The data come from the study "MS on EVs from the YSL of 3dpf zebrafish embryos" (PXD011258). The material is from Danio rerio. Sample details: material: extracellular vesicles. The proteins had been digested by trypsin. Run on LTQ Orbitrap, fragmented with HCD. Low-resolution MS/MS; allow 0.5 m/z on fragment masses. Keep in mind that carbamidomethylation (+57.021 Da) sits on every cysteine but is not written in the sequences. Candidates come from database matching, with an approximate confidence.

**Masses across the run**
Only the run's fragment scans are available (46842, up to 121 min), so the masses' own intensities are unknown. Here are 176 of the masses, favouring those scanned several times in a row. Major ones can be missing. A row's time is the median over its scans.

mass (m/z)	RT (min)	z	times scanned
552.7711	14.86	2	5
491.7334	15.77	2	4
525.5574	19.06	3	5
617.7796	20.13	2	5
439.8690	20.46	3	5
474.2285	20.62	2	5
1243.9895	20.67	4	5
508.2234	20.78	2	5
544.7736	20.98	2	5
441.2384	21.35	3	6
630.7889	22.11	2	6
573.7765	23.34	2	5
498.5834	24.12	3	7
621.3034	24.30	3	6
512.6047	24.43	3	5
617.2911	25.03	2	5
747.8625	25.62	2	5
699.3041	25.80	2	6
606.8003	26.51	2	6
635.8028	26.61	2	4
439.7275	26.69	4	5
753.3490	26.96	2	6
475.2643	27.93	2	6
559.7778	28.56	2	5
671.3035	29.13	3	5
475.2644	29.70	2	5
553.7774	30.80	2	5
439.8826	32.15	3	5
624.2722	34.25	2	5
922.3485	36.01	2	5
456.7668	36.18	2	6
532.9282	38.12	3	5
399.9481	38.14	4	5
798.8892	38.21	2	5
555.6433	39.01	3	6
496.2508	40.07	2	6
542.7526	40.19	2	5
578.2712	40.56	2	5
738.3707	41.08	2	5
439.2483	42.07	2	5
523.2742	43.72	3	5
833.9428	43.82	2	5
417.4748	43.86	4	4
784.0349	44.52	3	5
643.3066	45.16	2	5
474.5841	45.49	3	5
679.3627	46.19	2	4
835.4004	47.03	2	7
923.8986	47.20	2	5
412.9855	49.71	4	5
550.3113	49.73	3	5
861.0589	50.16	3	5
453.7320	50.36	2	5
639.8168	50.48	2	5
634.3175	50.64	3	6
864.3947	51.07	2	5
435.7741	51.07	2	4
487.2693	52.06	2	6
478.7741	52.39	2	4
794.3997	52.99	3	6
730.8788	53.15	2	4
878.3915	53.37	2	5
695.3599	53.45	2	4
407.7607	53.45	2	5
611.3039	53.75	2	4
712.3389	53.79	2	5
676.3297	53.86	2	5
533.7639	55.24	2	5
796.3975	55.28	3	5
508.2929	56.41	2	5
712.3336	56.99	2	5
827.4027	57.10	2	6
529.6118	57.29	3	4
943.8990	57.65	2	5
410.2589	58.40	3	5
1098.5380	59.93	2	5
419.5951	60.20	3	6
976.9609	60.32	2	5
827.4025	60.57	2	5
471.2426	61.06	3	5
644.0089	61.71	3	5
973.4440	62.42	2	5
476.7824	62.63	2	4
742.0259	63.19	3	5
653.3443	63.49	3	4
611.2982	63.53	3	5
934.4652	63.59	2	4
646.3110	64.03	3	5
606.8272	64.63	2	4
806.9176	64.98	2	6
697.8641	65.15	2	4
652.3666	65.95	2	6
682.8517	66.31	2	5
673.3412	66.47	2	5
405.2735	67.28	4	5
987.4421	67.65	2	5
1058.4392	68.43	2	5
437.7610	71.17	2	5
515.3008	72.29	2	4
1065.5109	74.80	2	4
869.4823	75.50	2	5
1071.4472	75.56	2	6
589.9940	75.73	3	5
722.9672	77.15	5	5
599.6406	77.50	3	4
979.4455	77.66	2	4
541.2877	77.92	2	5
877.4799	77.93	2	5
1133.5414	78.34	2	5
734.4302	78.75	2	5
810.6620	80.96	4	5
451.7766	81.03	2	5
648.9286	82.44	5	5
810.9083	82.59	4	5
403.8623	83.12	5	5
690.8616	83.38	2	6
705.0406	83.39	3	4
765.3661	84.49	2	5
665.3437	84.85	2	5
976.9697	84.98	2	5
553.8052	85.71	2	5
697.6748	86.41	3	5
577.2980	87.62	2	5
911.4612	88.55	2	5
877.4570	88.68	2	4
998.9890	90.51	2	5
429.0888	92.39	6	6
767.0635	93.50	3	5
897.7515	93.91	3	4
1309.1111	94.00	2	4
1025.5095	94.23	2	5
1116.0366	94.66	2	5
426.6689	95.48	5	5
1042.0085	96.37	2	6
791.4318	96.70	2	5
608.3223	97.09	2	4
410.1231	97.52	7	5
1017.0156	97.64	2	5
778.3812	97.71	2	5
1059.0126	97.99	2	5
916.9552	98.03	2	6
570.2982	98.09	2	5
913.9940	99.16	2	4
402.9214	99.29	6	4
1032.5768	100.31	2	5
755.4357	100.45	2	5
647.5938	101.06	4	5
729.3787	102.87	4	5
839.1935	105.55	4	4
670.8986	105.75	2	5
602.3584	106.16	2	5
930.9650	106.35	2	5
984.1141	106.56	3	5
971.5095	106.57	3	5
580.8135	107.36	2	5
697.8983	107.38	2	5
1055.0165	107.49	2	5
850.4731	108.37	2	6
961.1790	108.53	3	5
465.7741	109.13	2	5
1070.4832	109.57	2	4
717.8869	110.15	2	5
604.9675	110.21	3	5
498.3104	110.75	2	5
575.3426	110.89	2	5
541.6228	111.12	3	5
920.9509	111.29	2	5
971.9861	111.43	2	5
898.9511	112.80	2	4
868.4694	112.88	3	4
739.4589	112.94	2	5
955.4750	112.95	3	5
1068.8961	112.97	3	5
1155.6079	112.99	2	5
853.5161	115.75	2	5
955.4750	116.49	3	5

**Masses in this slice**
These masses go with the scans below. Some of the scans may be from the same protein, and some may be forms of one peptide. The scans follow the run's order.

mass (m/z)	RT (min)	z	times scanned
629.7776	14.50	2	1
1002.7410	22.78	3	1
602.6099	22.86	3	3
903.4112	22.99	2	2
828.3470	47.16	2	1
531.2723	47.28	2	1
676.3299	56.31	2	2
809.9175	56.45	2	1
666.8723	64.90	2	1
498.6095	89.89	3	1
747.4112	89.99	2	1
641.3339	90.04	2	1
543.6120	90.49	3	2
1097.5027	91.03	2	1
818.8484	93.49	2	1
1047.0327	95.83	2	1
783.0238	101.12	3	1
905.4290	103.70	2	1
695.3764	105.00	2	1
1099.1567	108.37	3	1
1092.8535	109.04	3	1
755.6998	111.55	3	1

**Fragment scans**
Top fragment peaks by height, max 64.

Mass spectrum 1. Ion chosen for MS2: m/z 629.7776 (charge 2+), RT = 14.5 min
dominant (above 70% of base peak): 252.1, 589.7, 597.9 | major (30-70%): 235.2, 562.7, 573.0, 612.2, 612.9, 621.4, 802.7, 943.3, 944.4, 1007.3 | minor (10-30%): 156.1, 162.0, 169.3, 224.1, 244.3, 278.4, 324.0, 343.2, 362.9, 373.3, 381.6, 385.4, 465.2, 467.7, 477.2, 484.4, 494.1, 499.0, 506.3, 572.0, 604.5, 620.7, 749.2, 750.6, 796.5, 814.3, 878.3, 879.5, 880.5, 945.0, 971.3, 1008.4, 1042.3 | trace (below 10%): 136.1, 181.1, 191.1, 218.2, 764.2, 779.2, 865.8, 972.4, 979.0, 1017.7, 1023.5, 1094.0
Peaks accounted for: 749.2 y6 | 878.3 y7 +E | 1007.3 y8 +E | 573.0 y9 2+ +H | 252.1 b2 +NH | 971.3 b8 | 362.9 b3-H2O | 224.1 a2 | 620.7 precursor-H2O 2+ | 972.4 b8 13C | 1008.4 y8 13C
First choice: NHEEEM[+15.9949]NALR (good, 85%)

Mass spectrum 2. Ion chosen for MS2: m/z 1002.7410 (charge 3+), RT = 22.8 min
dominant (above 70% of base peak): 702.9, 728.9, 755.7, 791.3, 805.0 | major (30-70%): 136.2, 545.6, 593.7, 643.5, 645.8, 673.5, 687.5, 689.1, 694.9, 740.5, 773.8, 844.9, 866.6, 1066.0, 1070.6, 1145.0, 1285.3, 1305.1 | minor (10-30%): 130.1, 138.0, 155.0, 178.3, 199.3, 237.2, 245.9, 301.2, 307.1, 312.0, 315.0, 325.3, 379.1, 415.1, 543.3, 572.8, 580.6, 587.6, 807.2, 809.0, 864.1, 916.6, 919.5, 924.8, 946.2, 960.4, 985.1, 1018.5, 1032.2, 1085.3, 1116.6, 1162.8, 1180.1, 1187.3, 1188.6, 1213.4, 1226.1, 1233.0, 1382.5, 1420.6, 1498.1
Peaks accounted for: no assignments
First choice: unassigned

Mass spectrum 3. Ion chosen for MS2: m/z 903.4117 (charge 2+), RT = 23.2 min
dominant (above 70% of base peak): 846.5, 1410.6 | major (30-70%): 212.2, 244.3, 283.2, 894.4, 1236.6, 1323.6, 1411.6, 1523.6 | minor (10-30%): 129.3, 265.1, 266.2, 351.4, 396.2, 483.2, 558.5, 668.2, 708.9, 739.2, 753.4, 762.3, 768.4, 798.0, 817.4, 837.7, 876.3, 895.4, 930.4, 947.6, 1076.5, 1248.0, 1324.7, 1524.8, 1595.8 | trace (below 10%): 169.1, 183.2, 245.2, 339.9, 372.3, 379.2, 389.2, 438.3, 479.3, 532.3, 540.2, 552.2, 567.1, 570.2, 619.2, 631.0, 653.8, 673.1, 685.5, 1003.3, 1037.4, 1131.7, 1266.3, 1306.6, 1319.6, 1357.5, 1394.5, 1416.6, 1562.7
Peaks accounted for: 244.3 y2 +PK | 372.3 y3 +K | 558.5 y5 +GE | 876.3 y8 +TGC | 947.6 y9 +A | 1076.5 y10 +E | 1236.6 y11 +C | 619.2 y11 2+ | 1323.6 y12 +S | 1410.6 y13 +S | 1523.6 y14 +L | 762.3 y14 2+ | 798.0 y15 2+ +A | 846.5 y16 2+ +P | 212.2 b2 +NP | 283.2 b3 +A | 396.2 b4 +L | 483.2 b5 +S | 570.2 b6 +S | 930.4 b9 +CEA | 1562.7 b15 | 540.2 y5-H2O | 1306.6 y12-NH3 | 753.4 y14-H2O 2+ | 265.1 b3-H2O | 266.2 b3-NH3 | 379.2 b4-NH3 | 552.2 b6-H2O | 1416.6 b14-H2O | 1003.3 a10 | 894.4 precursor-H2O 2+ | 1324.7 y12 13C | 1411.6 y13 13C | 1524.8 y14 13C
First choice: NPALSSCEATGCGEKPK (firm, 99%)

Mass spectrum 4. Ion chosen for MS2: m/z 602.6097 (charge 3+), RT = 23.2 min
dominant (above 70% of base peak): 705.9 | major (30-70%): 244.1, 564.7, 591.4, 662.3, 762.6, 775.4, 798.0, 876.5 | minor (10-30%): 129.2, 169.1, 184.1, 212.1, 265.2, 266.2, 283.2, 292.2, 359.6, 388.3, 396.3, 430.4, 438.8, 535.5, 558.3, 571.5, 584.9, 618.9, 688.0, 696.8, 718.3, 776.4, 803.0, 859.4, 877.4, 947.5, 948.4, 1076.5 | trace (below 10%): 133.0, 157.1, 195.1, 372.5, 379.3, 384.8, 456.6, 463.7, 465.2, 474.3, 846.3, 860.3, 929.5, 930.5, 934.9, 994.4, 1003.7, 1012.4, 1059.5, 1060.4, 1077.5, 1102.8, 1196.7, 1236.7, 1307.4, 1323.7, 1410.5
The same neutral mass as scan 3, in a different charge state and at about the same time. Recurring here: scan 3's y10, y11, y11 2+, y12, y13, y14 2+, y15 2+ and y16 2+.
Peaks accounted for: 244.1 y2 +PK | 372.5 y3 +K | 558.3 y5 +GE | 718.3 y6 +C | 775.4 y7 +G | 388.3 y7 2+ | 876.5 y8 +T | 438.8 y8 2+ | 947.5 y9 +A | 474.3 y9 2+ | 1076.5 y10 +E | 1236.7 y11 +C | 618.9 y11 2+ | 1323.7 y12 +S | 662.3 y12 2+ | 1410.5 y13 +S | 705.9 y13 2+ | 762.6 y14 2+ +L | 798.0 y15 2+ +A | 846.3 y16 2+ +P | 564.7 y16 3+ | 212.1 b2 +NP | 283.2 b3 +A | 396.3 b4 +L | 859.4 b8 | 430.4 b8 2+ | 129.2 y1-H2O | 929.5 y9-H2O | 1059.5 y10-NH3 | 696.8 y13-H2O 2+ | 195.1 b2-NH3 | 265.2 b3-H2O | 266.2 b3-NH3 | 456.6 b9-H2O 2+ | 184.1 a2 | 359.6 y6 2+ or y10 3+ | 379.3 b4-NH3 or y7-H2O 2+ | 776.4 y7 13C | 860.3 b8 13C | 877.4 y8 13C | 948.4 y9 13C | 1077.5 y10 13C
First choice: NPALSSCEATGCGEKPK (firm, 99%)

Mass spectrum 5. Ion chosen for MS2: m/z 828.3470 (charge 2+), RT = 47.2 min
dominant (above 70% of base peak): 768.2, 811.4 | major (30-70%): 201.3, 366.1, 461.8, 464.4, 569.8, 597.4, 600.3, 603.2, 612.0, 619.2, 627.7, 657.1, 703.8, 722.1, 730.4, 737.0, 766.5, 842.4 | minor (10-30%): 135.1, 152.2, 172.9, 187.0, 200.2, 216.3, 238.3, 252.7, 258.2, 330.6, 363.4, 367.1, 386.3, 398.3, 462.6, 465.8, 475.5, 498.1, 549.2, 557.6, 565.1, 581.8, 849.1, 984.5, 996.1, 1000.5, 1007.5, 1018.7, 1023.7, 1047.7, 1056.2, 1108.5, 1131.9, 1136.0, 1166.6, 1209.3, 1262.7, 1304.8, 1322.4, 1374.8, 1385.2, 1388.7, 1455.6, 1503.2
Peaks accounted for: no assignments
First choice: unassigned

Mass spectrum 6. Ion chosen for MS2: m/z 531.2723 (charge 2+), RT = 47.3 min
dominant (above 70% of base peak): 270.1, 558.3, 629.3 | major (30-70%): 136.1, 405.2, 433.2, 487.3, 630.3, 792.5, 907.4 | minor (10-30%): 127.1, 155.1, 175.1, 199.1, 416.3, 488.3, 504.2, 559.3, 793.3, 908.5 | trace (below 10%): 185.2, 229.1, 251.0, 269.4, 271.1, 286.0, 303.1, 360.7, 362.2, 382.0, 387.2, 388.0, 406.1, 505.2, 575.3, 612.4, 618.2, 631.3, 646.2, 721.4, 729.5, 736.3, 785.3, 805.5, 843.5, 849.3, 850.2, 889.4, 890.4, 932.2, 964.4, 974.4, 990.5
Peaks accounted for: 175.1 y1 +R | 303.1 y2 +Q | 416.3 y3 +L | 487.3 y4 +A | 558.3 y5 +A | 629.3 y6 +A | 792.5 y7 +Y | 907.4 y8 +D | 155.1 b2 +[+26.0157]-AG | 270.1 b3 +D | 433.2 b4 +Y | 504.2 b5 +A | 575.3 b6 +A | 646.2 b7 +A | 286.0 y2-NH3 | 612.4 y6-NH3 | 889.4 y8-H2O | 890.4 y8-NH3 | 127.1 a2 | 405.2 a4 | 136.1 Y immonium | 488.3 y4 13C | 505.2 b5 13C | 559.3 y5 13C | 630.3 y6 13C | 793.3 y7 13C | 908.5 y8 13C
First choice: [+26.0157]-AGDYAAALQR (good, 85%)

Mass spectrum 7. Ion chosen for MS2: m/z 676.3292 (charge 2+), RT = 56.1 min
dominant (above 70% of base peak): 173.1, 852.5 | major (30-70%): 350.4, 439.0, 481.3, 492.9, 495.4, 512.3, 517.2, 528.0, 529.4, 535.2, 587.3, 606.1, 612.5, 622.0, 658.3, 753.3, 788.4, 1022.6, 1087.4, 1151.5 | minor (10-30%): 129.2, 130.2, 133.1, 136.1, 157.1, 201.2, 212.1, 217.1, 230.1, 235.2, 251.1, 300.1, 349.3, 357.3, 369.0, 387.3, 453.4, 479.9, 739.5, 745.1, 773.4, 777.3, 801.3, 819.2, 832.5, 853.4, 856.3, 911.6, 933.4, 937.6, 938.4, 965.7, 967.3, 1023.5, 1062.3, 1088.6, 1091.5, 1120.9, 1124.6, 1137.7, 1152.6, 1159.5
Peaks accounted for: 349.3 y3 +SSR | 535.2 y5 +AD | 606.1 y6 +A | 753.3 y7 +M[+15.9949] | 852.5 y8 +V | 965.7 y9 +I | 1022.6 y10 +G | 1151.5 y11 +E | 201.2 b2 +TV | 387.3 b4 +EG | 157.1 y1-H2O | 1159.5 b12-H2O | 173.1 a2 | 853.4 y8 13C | 1023.5 y10 13C | 1152.6 y11 13C
First choice: TVEGIVM[+15.9949]AADSSR (firm, 99%)

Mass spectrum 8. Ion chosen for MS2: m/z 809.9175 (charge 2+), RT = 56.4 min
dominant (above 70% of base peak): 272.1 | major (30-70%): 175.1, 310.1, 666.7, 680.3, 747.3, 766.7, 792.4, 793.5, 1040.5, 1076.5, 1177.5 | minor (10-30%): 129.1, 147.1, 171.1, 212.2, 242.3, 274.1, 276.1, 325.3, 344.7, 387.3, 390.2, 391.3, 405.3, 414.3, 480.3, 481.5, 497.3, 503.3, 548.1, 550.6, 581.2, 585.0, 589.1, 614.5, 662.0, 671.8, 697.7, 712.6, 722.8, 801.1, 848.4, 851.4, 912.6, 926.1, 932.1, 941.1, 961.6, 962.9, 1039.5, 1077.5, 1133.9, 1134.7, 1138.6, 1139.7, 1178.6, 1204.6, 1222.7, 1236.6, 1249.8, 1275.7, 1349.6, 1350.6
Peaks accounted for: 175.1 y1 +R | 272.1 y2 +P | 747.3 y7 | 848.4 y8 +T | 961.6 y9 +I | 1076.5 y10 +D | 1177.5 y11 +T | 1349.6 y13 +TA | 171.1 b2 +VA | 414.3 a5 | 1204.6 a13 | 589.1 y5 or y11 2+ | 801.1 precursor-H2O 2+ | 1077.5 y10 13C | 1178.6 y11 13C | 1350.6 y13 13C
First choice: VAVTATDITASTTDPR (firm, 99%)

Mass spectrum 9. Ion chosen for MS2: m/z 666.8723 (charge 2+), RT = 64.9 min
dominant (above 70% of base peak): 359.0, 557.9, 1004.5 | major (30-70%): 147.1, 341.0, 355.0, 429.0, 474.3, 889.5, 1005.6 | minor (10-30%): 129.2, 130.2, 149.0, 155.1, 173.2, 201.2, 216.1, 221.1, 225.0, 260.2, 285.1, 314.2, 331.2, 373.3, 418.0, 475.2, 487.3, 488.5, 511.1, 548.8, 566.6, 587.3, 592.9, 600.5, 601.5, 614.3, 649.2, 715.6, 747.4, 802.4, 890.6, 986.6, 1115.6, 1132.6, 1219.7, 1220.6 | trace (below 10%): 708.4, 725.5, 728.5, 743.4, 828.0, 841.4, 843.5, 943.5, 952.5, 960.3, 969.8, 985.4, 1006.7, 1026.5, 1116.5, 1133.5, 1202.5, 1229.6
Peaks accounted for: 147.1 y1 +K | 260.2 y2 +L | 373.3 y3 +L | 474.3 y4 +T | 587.3 y5 +I | 715.6 y6 +Q | 802.4 y7 +S | 889.5 y8 +S | 1004.5 y9 +D | 1132.6 y10 +Q | 1219.7 y11 +S | 201.2 b2 +LS | 960.3 b9 | 130.2 y1-NH3 | 1115.6 y10-NH3 | 557.9 y10-H2O 2+ | 841.4 b8-H2O | 943.5 b9-NH3 | 173.2 a2 | 890.6 y8 13C | 1005.6 y9 13C | 1116.5 y10-NH3 13C | 1133.5 y10 13C
First choice: LSQDSSQITLLK (firm, 99%)

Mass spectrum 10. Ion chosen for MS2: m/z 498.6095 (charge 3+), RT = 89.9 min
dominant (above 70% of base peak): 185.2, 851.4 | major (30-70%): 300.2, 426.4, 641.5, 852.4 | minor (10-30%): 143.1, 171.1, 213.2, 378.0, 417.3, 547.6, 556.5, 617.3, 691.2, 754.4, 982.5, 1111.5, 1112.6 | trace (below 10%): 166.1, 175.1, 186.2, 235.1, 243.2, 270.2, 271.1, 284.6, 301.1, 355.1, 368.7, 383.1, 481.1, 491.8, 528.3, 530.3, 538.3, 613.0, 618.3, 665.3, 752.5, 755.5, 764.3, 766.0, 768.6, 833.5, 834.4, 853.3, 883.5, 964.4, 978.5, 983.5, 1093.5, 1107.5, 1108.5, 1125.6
Peaks accounted for: 175.1 y1 +R | 417.3 y3 +LE | 530.3 y4 +L | 617.3 y5 +S | 754.4 y6 +H | 378.0 y6 2+ | 851.4 y7 +P | 426.4 y7 2+ | 982.5 y8 +M | 491.8 y8 2+ | 1111.5 y9 +E | 556.5 y9 2+ | 613.0 y10 2+ +I | 641.5 y11 2+ +G | 691.2 y12 2+ +V | 213.2 b2 +LV | 270.2 b3 +G | 383.1 b4 +I | 964.4 b9 | 368.7 y6-H2O 2+ | 833.5 y7-H2O | 834.4 y7-NH3 | 185.2 a2 | 547.6 y9-H2O 2+ or y9-NH3 2+ | 618.3 y5 13C | 755.5 y6 13C | 852.4 y7 13C | 983.5 y8 13C | 1112.6 y9 13C
First choice: LVGIEMPHSLLER (firm, 99%)

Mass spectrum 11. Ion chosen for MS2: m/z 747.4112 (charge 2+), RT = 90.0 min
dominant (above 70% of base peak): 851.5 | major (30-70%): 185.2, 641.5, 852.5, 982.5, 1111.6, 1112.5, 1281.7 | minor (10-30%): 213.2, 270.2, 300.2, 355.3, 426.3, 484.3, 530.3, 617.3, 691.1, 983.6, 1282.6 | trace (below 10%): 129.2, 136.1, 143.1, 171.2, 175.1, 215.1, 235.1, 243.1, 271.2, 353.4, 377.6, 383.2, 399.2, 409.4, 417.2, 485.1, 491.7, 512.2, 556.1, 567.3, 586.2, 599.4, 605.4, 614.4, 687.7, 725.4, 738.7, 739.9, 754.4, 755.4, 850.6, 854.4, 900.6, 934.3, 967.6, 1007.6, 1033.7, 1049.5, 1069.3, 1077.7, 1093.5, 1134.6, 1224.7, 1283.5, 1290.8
Same neutral mass as scan 10, in a different charge state and at about the same time. The peaks in common include scan 10's y7, y7 2+, y8, y8 2+, y9, y9 2+, y11 2+ and y12 2+.
Peaks accounted for: 175.1 y1 +R | 417.2 y3 +LE | 530.3 y4 +L | 617.3 y5 +S | 754.4 y6 +H | 377.6 y6 2+ | 851.5 y7 +P | 426.3 y7 2+ | 982.5 y8 +M | 491.7 y8 2+ | 1111.6 y9 +E | 556.1 y9 2+ | 1224.7 y10 +I | 1281.7 y11 +G | 641.5 y11 2+ | 691.1 y12 2+ +V | 213.2 b2 +LV | 270.2 b3 +G | 383.2 b4 +I | 512.2 b5 +E | 1077.7 b10 | 399.2 y3-H2O | 599.4 y5-H2O | 1093.5 y9-H2O | 185.2 a2 | 355.3 a4 | 484.3 a5 | 852.5 y7 13C | 983.6 y8 13C | 1112.5 y9 13C | 1282.6 y11 13C
First choice: LVGIEMPHSLLER (firm, 99%)

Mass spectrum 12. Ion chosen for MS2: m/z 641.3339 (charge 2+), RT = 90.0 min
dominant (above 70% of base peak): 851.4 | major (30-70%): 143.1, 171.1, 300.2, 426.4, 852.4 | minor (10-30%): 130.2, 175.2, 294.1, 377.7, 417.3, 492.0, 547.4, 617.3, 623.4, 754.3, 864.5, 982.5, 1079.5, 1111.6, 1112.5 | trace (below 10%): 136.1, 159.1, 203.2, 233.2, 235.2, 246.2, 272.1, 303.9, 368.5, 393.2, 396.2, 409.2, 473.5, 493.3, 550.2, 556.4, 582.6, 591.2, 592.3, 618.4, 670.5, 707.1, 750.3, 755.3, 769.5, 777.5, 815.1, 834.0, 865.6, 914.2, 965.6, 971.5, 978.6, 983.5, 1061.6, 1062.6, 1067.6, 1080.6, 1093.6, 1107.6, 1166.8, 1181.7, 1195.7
Compared with scan 10, this peptide measures about 212.15 Da lighter. Recurring here: scan 10's y6, y6 2+, y7, y7 2+, y8, y8 2+, y9 and y9 2+. Shifted by that mass: that scan's b4 to 171.1 (b2 here).
Peaks accounted for: 175.2 y1 +R | 417.3 y3 +LE | 617.3 y5 +SL | 754.3 y6 +H | 377.7 y6 2+ | 851.4 y7 +P | 426.4 y7 2+ | 982.5 y8 +M | 492.0 y8 2+ | 1111.6 y9 +E | 556.4 y9 2+ | 171.1 b2 +GI | 300.2 b3 +E | 978.6 b9 | 1107.6 b10 +E | 1093.6 y9-H2O | 547.4 y9-H2O 2+ | 143.1 a2 | 272.1 a3 | 1079.5 a10 | 618.4 y5 13C | 755.3 y6 13C | 852.4 y7 13C | 983.5 y8 13C | 1112.5 y9 13C
First choice: GIEMPHSLLER (firm, 99%)

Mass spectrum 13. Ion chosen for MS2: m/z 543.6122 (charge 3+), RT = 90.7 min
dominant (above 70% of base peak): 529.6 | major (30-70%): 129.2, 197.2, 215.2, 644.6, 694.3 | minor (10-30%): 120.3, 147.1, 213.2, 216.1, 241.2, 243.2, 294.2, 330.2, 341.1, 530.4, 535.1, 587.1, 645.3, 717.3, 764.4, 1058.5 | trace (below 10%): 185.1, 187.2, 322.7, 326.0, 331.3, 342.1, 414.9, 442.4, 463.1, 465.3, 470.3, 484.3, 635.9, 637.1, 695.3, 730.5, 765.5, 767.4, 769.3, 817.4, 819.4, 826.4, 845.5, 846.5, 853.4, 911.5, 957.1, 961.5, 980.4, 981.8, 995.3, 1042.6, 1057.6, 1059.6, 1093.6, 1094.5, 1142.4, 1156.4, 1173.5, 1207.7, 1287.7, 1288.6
Peaks accounted for: 147.1 y1 +K | 294.2 y2 +F | 717.3 y5 +FYI | 845.5 y6 +K | 1057.6 y8 +PD | 529.6 y8 2+ | 587.1 y9 2+ +D | 1287.7 y10 +D | 644.6 y10 2+ | 694.3 y11 2+ +V | 463.1 y11 3+ | 243.2 b2 +EI | 129.2 y1-H2O | 1042.6 b9-NH3 | 215.2 a2 | 120.3 F immonium
First choice: EIVDDPDKFYIFK (firm, 99%)

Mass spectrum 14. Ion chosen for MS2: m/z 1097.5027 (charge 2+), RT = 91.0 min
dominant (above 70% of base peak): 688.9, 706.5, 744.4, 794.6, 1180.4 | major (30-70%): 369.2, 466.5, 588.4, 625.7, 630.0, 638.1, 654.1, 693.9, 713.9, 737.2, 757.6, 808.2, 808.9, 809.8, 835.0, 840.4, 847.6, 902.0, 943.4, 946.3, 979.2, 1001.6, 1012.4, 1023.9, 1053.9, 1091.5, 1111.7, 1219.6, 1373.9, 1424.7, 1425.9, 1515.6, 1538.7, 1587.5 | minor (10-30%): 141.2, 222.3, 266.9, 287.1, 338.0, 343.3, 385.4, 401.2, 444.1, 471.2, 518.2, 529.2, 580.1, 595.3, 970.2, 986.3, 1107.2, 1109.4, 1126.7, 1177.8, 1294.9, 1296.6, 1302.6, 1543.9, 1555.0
Peaks accounted for: 580.1 y4 | 840.4 y6 +PY | 1012.4 y8 +GD | 1180.4 y10 +PA | 1424.7 y12 +ED | 385.4 a6 | 338.0 y2 or b5-H2O | 1425.9 y12 13C
First choice: AGGGIGDEIEDPAGDPYELYR (good, 90%)

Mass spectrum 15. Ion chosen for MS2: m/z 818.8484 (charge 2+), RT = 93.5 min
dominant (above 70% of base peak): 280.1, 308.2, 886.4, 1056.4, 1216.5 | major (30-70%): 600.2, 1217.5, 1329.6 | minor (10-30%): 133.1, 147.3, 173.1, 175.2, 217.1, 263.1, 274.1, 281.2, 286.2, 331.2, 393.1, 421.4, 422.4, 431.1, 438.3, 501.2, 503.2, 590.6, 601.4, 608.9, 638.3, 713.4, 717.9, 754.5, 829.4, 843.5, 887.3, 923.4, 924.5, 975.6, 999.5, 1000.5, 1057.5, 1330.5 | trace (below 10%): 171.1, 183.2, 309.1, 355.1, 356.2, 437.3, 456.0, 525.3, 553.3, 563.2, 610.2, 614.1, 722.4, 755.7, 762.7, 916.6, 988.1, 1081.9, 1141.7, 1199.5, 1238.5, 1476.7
Peaks accounted for: 175.2 y1 +R | 437.3 y3 +FD | 600.2 y4 +Y | 829.4 y6 +ND | 886.4 y7 +G | 999.5 y8 +I | 1056.4 y9 +G | 1216.5 y10 +C | 608.9 y10 2+ | 1329.6 y11 +I | 1476.7 y12 +F | 308.2 b2 +CF | 421.4 b3 +I | 638.3 b5 +CG | 1199.5 y10-NH3 | 563.2 b4-H2O | 133.1 a1 | 280.1 a2 | 393.1 a3 | 553.3 a4 | 610.2 a5 | 601.4 y4 13C | 887.3 y7 13C | 1000.5 y8 13C | 1057.5 y9 13C | 1217.5 y10 13C
First choice: CFICGIGNDYFDR (firm, 99%)

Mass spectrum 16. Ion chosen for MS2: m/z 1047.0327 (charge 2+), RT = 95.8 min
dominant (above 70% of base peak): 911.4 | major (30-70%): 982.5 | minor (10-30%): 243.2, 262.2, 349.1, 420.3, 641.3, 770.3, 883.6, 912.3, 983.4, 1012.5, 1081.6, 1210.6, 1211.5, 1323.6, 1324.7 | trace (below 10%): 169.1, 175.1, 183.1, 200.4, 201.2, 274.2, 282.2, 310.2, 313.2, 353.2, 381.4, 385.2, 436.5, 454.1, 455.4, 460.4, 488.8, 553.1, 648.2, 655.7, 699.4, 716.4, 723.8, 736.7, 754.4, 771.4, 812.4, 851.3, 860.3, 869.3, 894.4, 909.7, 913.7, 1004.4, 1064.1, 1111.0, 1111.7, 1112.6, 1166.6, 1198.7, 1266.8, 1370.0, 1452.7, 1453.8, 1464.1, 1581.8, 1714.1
Peaks accounted for: 175.1 y1 +R | 274.2 y2 +V | 460.4 y4 +GE | 911.4 y8 | 982.5 y9 +A | 1081.6 y10 +V | 1210.6 y11 +E | 1323.6 y12 +I | 1452.7 y13 +E | 1581.8 y14 +E | 169.1 b2 +AP | 282.2 b3 +L | 381.4 b4 +V | 641.3 b6 +ME | 770.3 b7 +E | 883.6 b8 +I | 1012.5 b9 +E | 1111.7 b10 +V | 385.2 y3-H2O | 699.4 y6-H2O | 894.4 y8-NH3 | 353.2 a4 | 771.4 b7 13C | 912.3 y8 13C | 983.4 y9 13C | 1211.5 y11 13C | 1453.8 y13 13C
First choice: APLVMEEIEVAPPQEGEVR (firm, 99%)

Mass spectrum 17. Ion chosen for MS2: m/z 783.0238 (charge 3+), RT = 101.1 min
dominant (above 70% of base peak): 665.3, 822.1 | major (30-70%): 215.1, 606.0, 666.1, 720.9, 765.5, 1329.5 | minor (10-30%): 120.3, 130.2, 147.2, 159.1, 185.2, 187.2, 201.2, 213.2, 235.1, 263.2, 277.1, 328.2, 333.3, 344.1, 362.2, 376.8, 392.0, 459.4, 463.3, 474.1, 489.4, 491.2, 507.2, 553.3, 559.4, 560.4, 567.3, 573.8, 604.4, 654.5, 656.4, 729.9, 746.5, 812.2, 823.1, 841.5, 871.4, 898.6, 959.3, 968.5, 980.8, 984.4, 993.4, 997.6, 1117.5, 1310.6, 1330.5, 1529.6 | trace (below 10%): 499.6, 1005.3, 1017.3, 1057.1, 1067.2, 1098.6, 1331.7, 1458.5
Peaks accounted for: 147.2 y1 +K | 333.3 y2 +W | 489.4 y4 +GV | 604.4 y5 +D | 959.3 y8 +HSM | 1117.5 y10 +GT | 559.4 y10 2+ | 1329.5 y12 +PD | 665.3 y12 2+ | 1458.5 y13 +E | 729.9 y13 2+ | 1529.6 y14 +A | 765.5 y14 2+ | 993.4 y18 2+ | 1067.2 y19 2+ +F | 215.1 b2 +VD | 362.2 b3 +F | 491.2 b4 +E | 606.0 b5 +D | 720.9 y13-H2O 2+ | 984.4 y18-H2O 2+ | 344.1 b3-H2O | 187.2 a2 | 822.1 y7 or y15 2+ | 871.4 y16 2+ or b8-H2O | 159.1 W immonium | 1330.5 y12 13C
First choice: VDFEDVIAEPDGTHSMDGVWK (firm, 99%)

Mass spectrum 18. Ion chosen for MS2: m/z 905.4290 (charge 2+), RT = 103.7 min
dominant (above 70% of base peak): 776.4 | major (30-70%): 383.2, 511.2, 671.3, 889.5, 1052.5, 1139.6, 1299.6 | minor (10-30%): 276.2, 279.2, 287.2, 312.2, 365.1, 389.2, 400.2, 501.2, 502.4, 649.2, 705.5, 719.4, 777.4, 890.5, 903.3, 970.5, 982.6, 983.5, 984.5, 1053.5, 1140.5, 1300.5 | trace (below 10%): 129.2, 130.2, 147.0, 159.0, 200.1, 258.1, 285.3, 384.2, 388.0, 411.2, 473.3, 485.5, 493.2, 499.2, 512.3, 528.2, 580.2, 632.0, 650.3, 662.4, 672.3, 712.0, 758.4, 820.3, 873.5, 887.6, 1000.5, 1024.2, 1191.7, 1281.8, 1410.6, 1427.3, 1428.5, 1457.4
Peaks accounted for: 147.0 y1 +K | 276.2 y2 +E | 389.2 y3 +L | 502.4 y4 +L | 662.4 y5 +C | 719.4 y6 +G | 776.4 y7 +G | 889.5 y8 +I | 1052.5 y9 +Y | 1139.6 y10 +S | 1299.6 y11 +C | 312.2 b3 +[-17.0265]-QLS | 383.2 b4 +A | 511.2 b5 +Q | 671.3 b6 +C | 129.2 y1-H2O | 258.1 y2-H2O | 1410.6 y12-NH3 | 705.5 y12-H2O 2+ | 365.1 b4-H2O | 493.2 b5-H2O | 903.3 b8-H2O | 758.4 b7 or y7-H2O | 384.2 b4 13C | 512.3 b5 13C | 672.3 b6 13C | 777.4 y7 13C | 890.5 y8 13C | 1053.5 y9 13C | 1140.5 y10 13C | 1300.5 y11 13C
First choice: [-17.0265]-QLSAQCSYIGGCLLEK (firm, 99%)

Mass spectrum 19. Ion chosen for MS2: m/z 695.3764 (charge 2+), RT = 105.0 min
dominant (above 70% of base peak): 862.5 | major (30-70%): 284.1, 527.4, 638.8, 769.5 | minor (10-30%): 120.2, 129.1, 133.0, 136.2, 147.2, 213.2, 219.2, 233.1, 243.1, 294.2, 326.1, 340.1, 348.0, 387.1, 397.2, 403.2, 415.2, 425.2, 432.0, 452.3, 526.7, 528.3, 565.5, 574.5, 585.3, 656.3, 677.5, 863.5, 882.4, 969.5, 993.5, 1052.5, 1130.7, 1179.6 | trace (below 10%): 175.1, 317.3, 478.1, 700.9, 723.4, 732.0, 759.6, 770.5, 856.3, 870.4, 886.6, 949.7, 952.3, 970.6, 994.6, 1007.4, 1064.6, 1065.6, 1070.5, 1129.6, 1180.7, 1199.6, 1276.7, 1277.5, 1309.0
Peaks accounted for: 147.2 y1 +K | 294.2 y2 +F | 862.5 y8 | 432.0 y8 2+ | 993.5 y9 +M | 1064.6 y10 +A | 1179.6 y11 +D | 1276.7 y12 +P | 638.8 y12 2+ | 326.1 b3 +IPD | 397.2 b4 +A | 528.3 b5 +M | 129.1 y1-H2O | 120.2 F immonium | 863.5 y8 13C | 994.6 y9 13C | 1180.7 y11 13C
First choice: IPDAMPLSSAIFK (firm, 99%)

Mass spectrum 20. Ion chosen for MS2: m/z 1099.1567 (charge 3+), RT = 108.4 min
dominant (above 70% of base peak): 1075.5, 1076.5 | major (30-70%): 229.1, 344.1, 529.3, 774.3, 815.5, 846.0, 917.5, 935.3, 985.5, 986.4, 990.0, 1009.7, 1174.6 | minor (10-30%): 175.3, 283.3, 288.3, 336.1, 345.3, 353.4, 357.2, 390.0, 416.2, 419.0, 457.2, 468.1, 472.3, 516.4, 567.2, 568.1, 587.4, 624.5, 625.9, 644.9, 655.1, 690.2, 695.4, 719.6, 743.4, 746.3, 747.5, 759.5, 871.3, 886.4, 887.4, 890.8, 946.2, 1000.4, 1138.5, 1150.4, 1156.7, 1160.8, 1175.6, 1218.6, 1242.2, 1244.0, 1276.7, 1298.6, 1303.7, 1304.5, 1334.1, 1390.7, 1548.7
Peaks accounted for: 175.3 y1 +R | 288.3 y2 +L | 416.2 y3 +Q | 529.3 y4 +I | 759.5 y6 +DD | 917.5 y8 +GT | 1075.5 y10 +GT | 1174.6 y11 +V | 1303.7 y12 +E | 1390.7 y13 +S | 746.3 y14 2+ +T | 1548.7 y15 +G | 229.1 b2 +DL | 344.1 b3 +D | 457.2 b4 +I | 815.5 b7 +NED | 1000.4 y9-H2O | 1156.7 y11-H2O | 1175.6 y11 13C
First choice: DLDINEDM[+15.9949]GFYQCQGTSEVGTGTDDIQLR at M+2 (good, 85%)

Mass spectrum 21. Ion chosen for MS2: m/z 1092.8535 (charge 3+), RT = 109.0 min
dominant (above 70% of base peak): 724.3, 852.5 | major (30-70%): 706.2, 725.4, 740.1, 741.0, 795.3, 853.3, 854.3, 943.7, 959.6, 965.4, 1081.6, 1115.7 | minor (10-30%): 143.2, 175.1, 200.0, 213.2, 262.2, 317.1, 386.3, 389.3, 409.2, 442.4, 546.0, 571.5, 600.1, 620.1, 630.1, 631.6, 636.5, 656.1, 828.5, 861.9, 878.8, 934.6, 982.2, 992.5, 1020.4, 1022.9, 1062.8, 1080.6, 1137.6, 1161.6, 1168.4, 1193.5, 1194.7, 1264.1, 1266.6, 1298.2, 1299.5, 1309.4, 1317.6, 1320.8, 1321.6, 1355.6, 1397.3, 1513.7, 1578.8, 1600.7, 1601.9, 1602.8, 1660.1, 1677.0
Peaks accounted for: 175.1 y1 +R | 409.2 y3 +SF | 724.3 y6 +PSM | 795.3 y7 +A | 852.5 y8 +G | 965.4 y9 +L | 1080.6 y10 +D | 1193.5 y11 +L | 1513.7 y13 +CC | 1600.7 y14 +S | 1115.7 y20 2+ | 442.4 b5 | 934.6 b9 | 1161.6 b11 +LN | 740.1 b14 2+ +SDD | 1677.0 b16 +VV | 725.4 y6 13C | 1601.9 y14 13C
First choice: AVASINQHLLNSDDVVSCCLDLGAPSMSFR (firm, 99%)

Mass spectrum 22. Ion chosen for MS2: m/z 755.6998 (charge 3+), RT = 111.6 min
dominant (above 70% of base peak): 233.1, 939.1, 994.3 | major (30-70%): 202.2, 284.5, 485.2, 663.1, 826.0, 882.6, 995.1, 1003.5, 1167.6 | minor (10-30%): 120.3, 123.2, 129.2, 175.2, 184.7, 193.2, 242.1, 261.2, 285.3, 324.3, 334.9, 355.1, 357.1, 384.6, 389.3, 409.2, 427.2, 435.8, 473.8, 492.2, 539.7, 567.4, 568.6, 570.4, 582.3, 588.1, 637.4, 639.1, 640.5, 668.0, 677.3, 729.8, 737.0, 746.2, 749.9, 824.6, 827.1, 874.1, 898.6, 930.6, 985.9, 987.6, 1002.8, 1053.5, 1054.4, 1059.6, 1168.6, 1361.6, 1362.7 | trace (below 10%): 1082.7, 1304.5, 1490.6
Peaks accounted for: 175.2 y1 +R | 677.3 y5 | 824.6 y6 +F | 1053.5 y8 +ND | 1167.6 y9 +N | 1304.5 y10 +H | 435.8 y10 3+ | 1361.6 y11 +G | 1490.6 y12 +E | 746.2 y12 2+ | 826.0 y13 2+ +C | 882.6 y14 2+ +L | 939.1 y15 2+ +L | 1059.6 y17 2+ +LQ | 261.2 b2 +FL | 389.3 b3 +Q | 737.0 y12-H2O 2+ | 485.2 b4-NH3 | 233.1 a2 | 749.9 precursor-H2O 3+ | 120.3 F immonium | 1168.6 y9 13C | 1362.7 y11 13C
First choice: FLQLLCEGHNNDFQNFLR (firm, 99%)

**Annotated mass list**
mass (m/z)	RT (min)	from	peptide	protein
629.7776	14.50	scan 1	NHEEEM[+15.9949]NALR	KRT14 of Homo sapiens (or a close relative), a contaminant
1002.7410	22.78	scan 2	no label	-
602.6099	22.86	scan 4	NPALSSCEATGCGEKPK	srl
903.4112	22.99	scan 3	NPALSSCEATGCGEKPK	srl
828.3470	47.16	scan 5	no label	-
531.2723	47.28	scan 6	[+26.0157]-AGDYAAALQR	srl
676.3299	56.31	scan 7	TVEGIVM[+15.9949]AADSSR	srl
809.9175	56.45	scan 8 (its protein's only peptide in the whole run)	VAVTATDITASTTDPR	st14 (rests on one peptide)
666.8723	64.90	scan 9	LSQDSSQITLLK	ryr3
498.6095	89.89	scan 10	LVGIEMPHSLLER	srl
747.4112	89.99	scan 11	LVGIEMPHSLLER	srl
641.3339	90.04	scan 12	GIEMPHSLLER	srl
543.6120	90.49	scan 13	EIVDDPDKFYIFK	srl
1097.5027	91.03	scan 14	AGGGIGDEIEDPAGDPYELYR	ryr3
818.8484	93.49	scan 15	CFICGIGNDYFDR	ryr3
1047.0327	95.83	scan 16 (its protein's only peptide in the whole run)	APLVMEEIEVAPPQEGEVR	adh8b (rests on one peptide)
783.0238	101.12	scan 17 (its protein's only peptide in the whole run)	VDFEDVIAEPDGTHSMDGVWK	cav3 (rests on one peptide)
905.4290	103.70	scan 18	[-17.0265]-QLSAQCSYIGGCLLEK	srl
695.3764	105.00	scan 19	IPDAMPLSSAIFK	ryr3
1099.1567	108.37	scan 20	DLDINEDM[+15.9949]GFYQCQGTSEVGTGTDDIQLR at M+2	bsg
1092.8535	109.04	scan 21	AVASINQHLLNSDDVVSCCLDLGAPSMSFR	ryr3
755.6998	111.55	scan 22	FLQLLCEGHNNDFQNFLR	ryr3

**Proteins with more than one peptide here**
- Scans 3, 4, 6, 7, 10, 11, 12, 13 and 18: 7 peptides of Sarcalumenin (srl, A0AUR2). These scans cover residues 47-56, 154-166, 182-194, 379-391, 424-439 and 460-476 of its 482 residues.
- Scans 9, 14, 15, 19, 21 and 22: 6 peptides of Ryanodine receptor 3 isoform X1 (ryr3, A0A8M3ALN1). These scans cover residues 730-759, 1468-1480, 3745-3762, 3861-3872, 4719-4739 and 4784-4796 of its 4863 residues.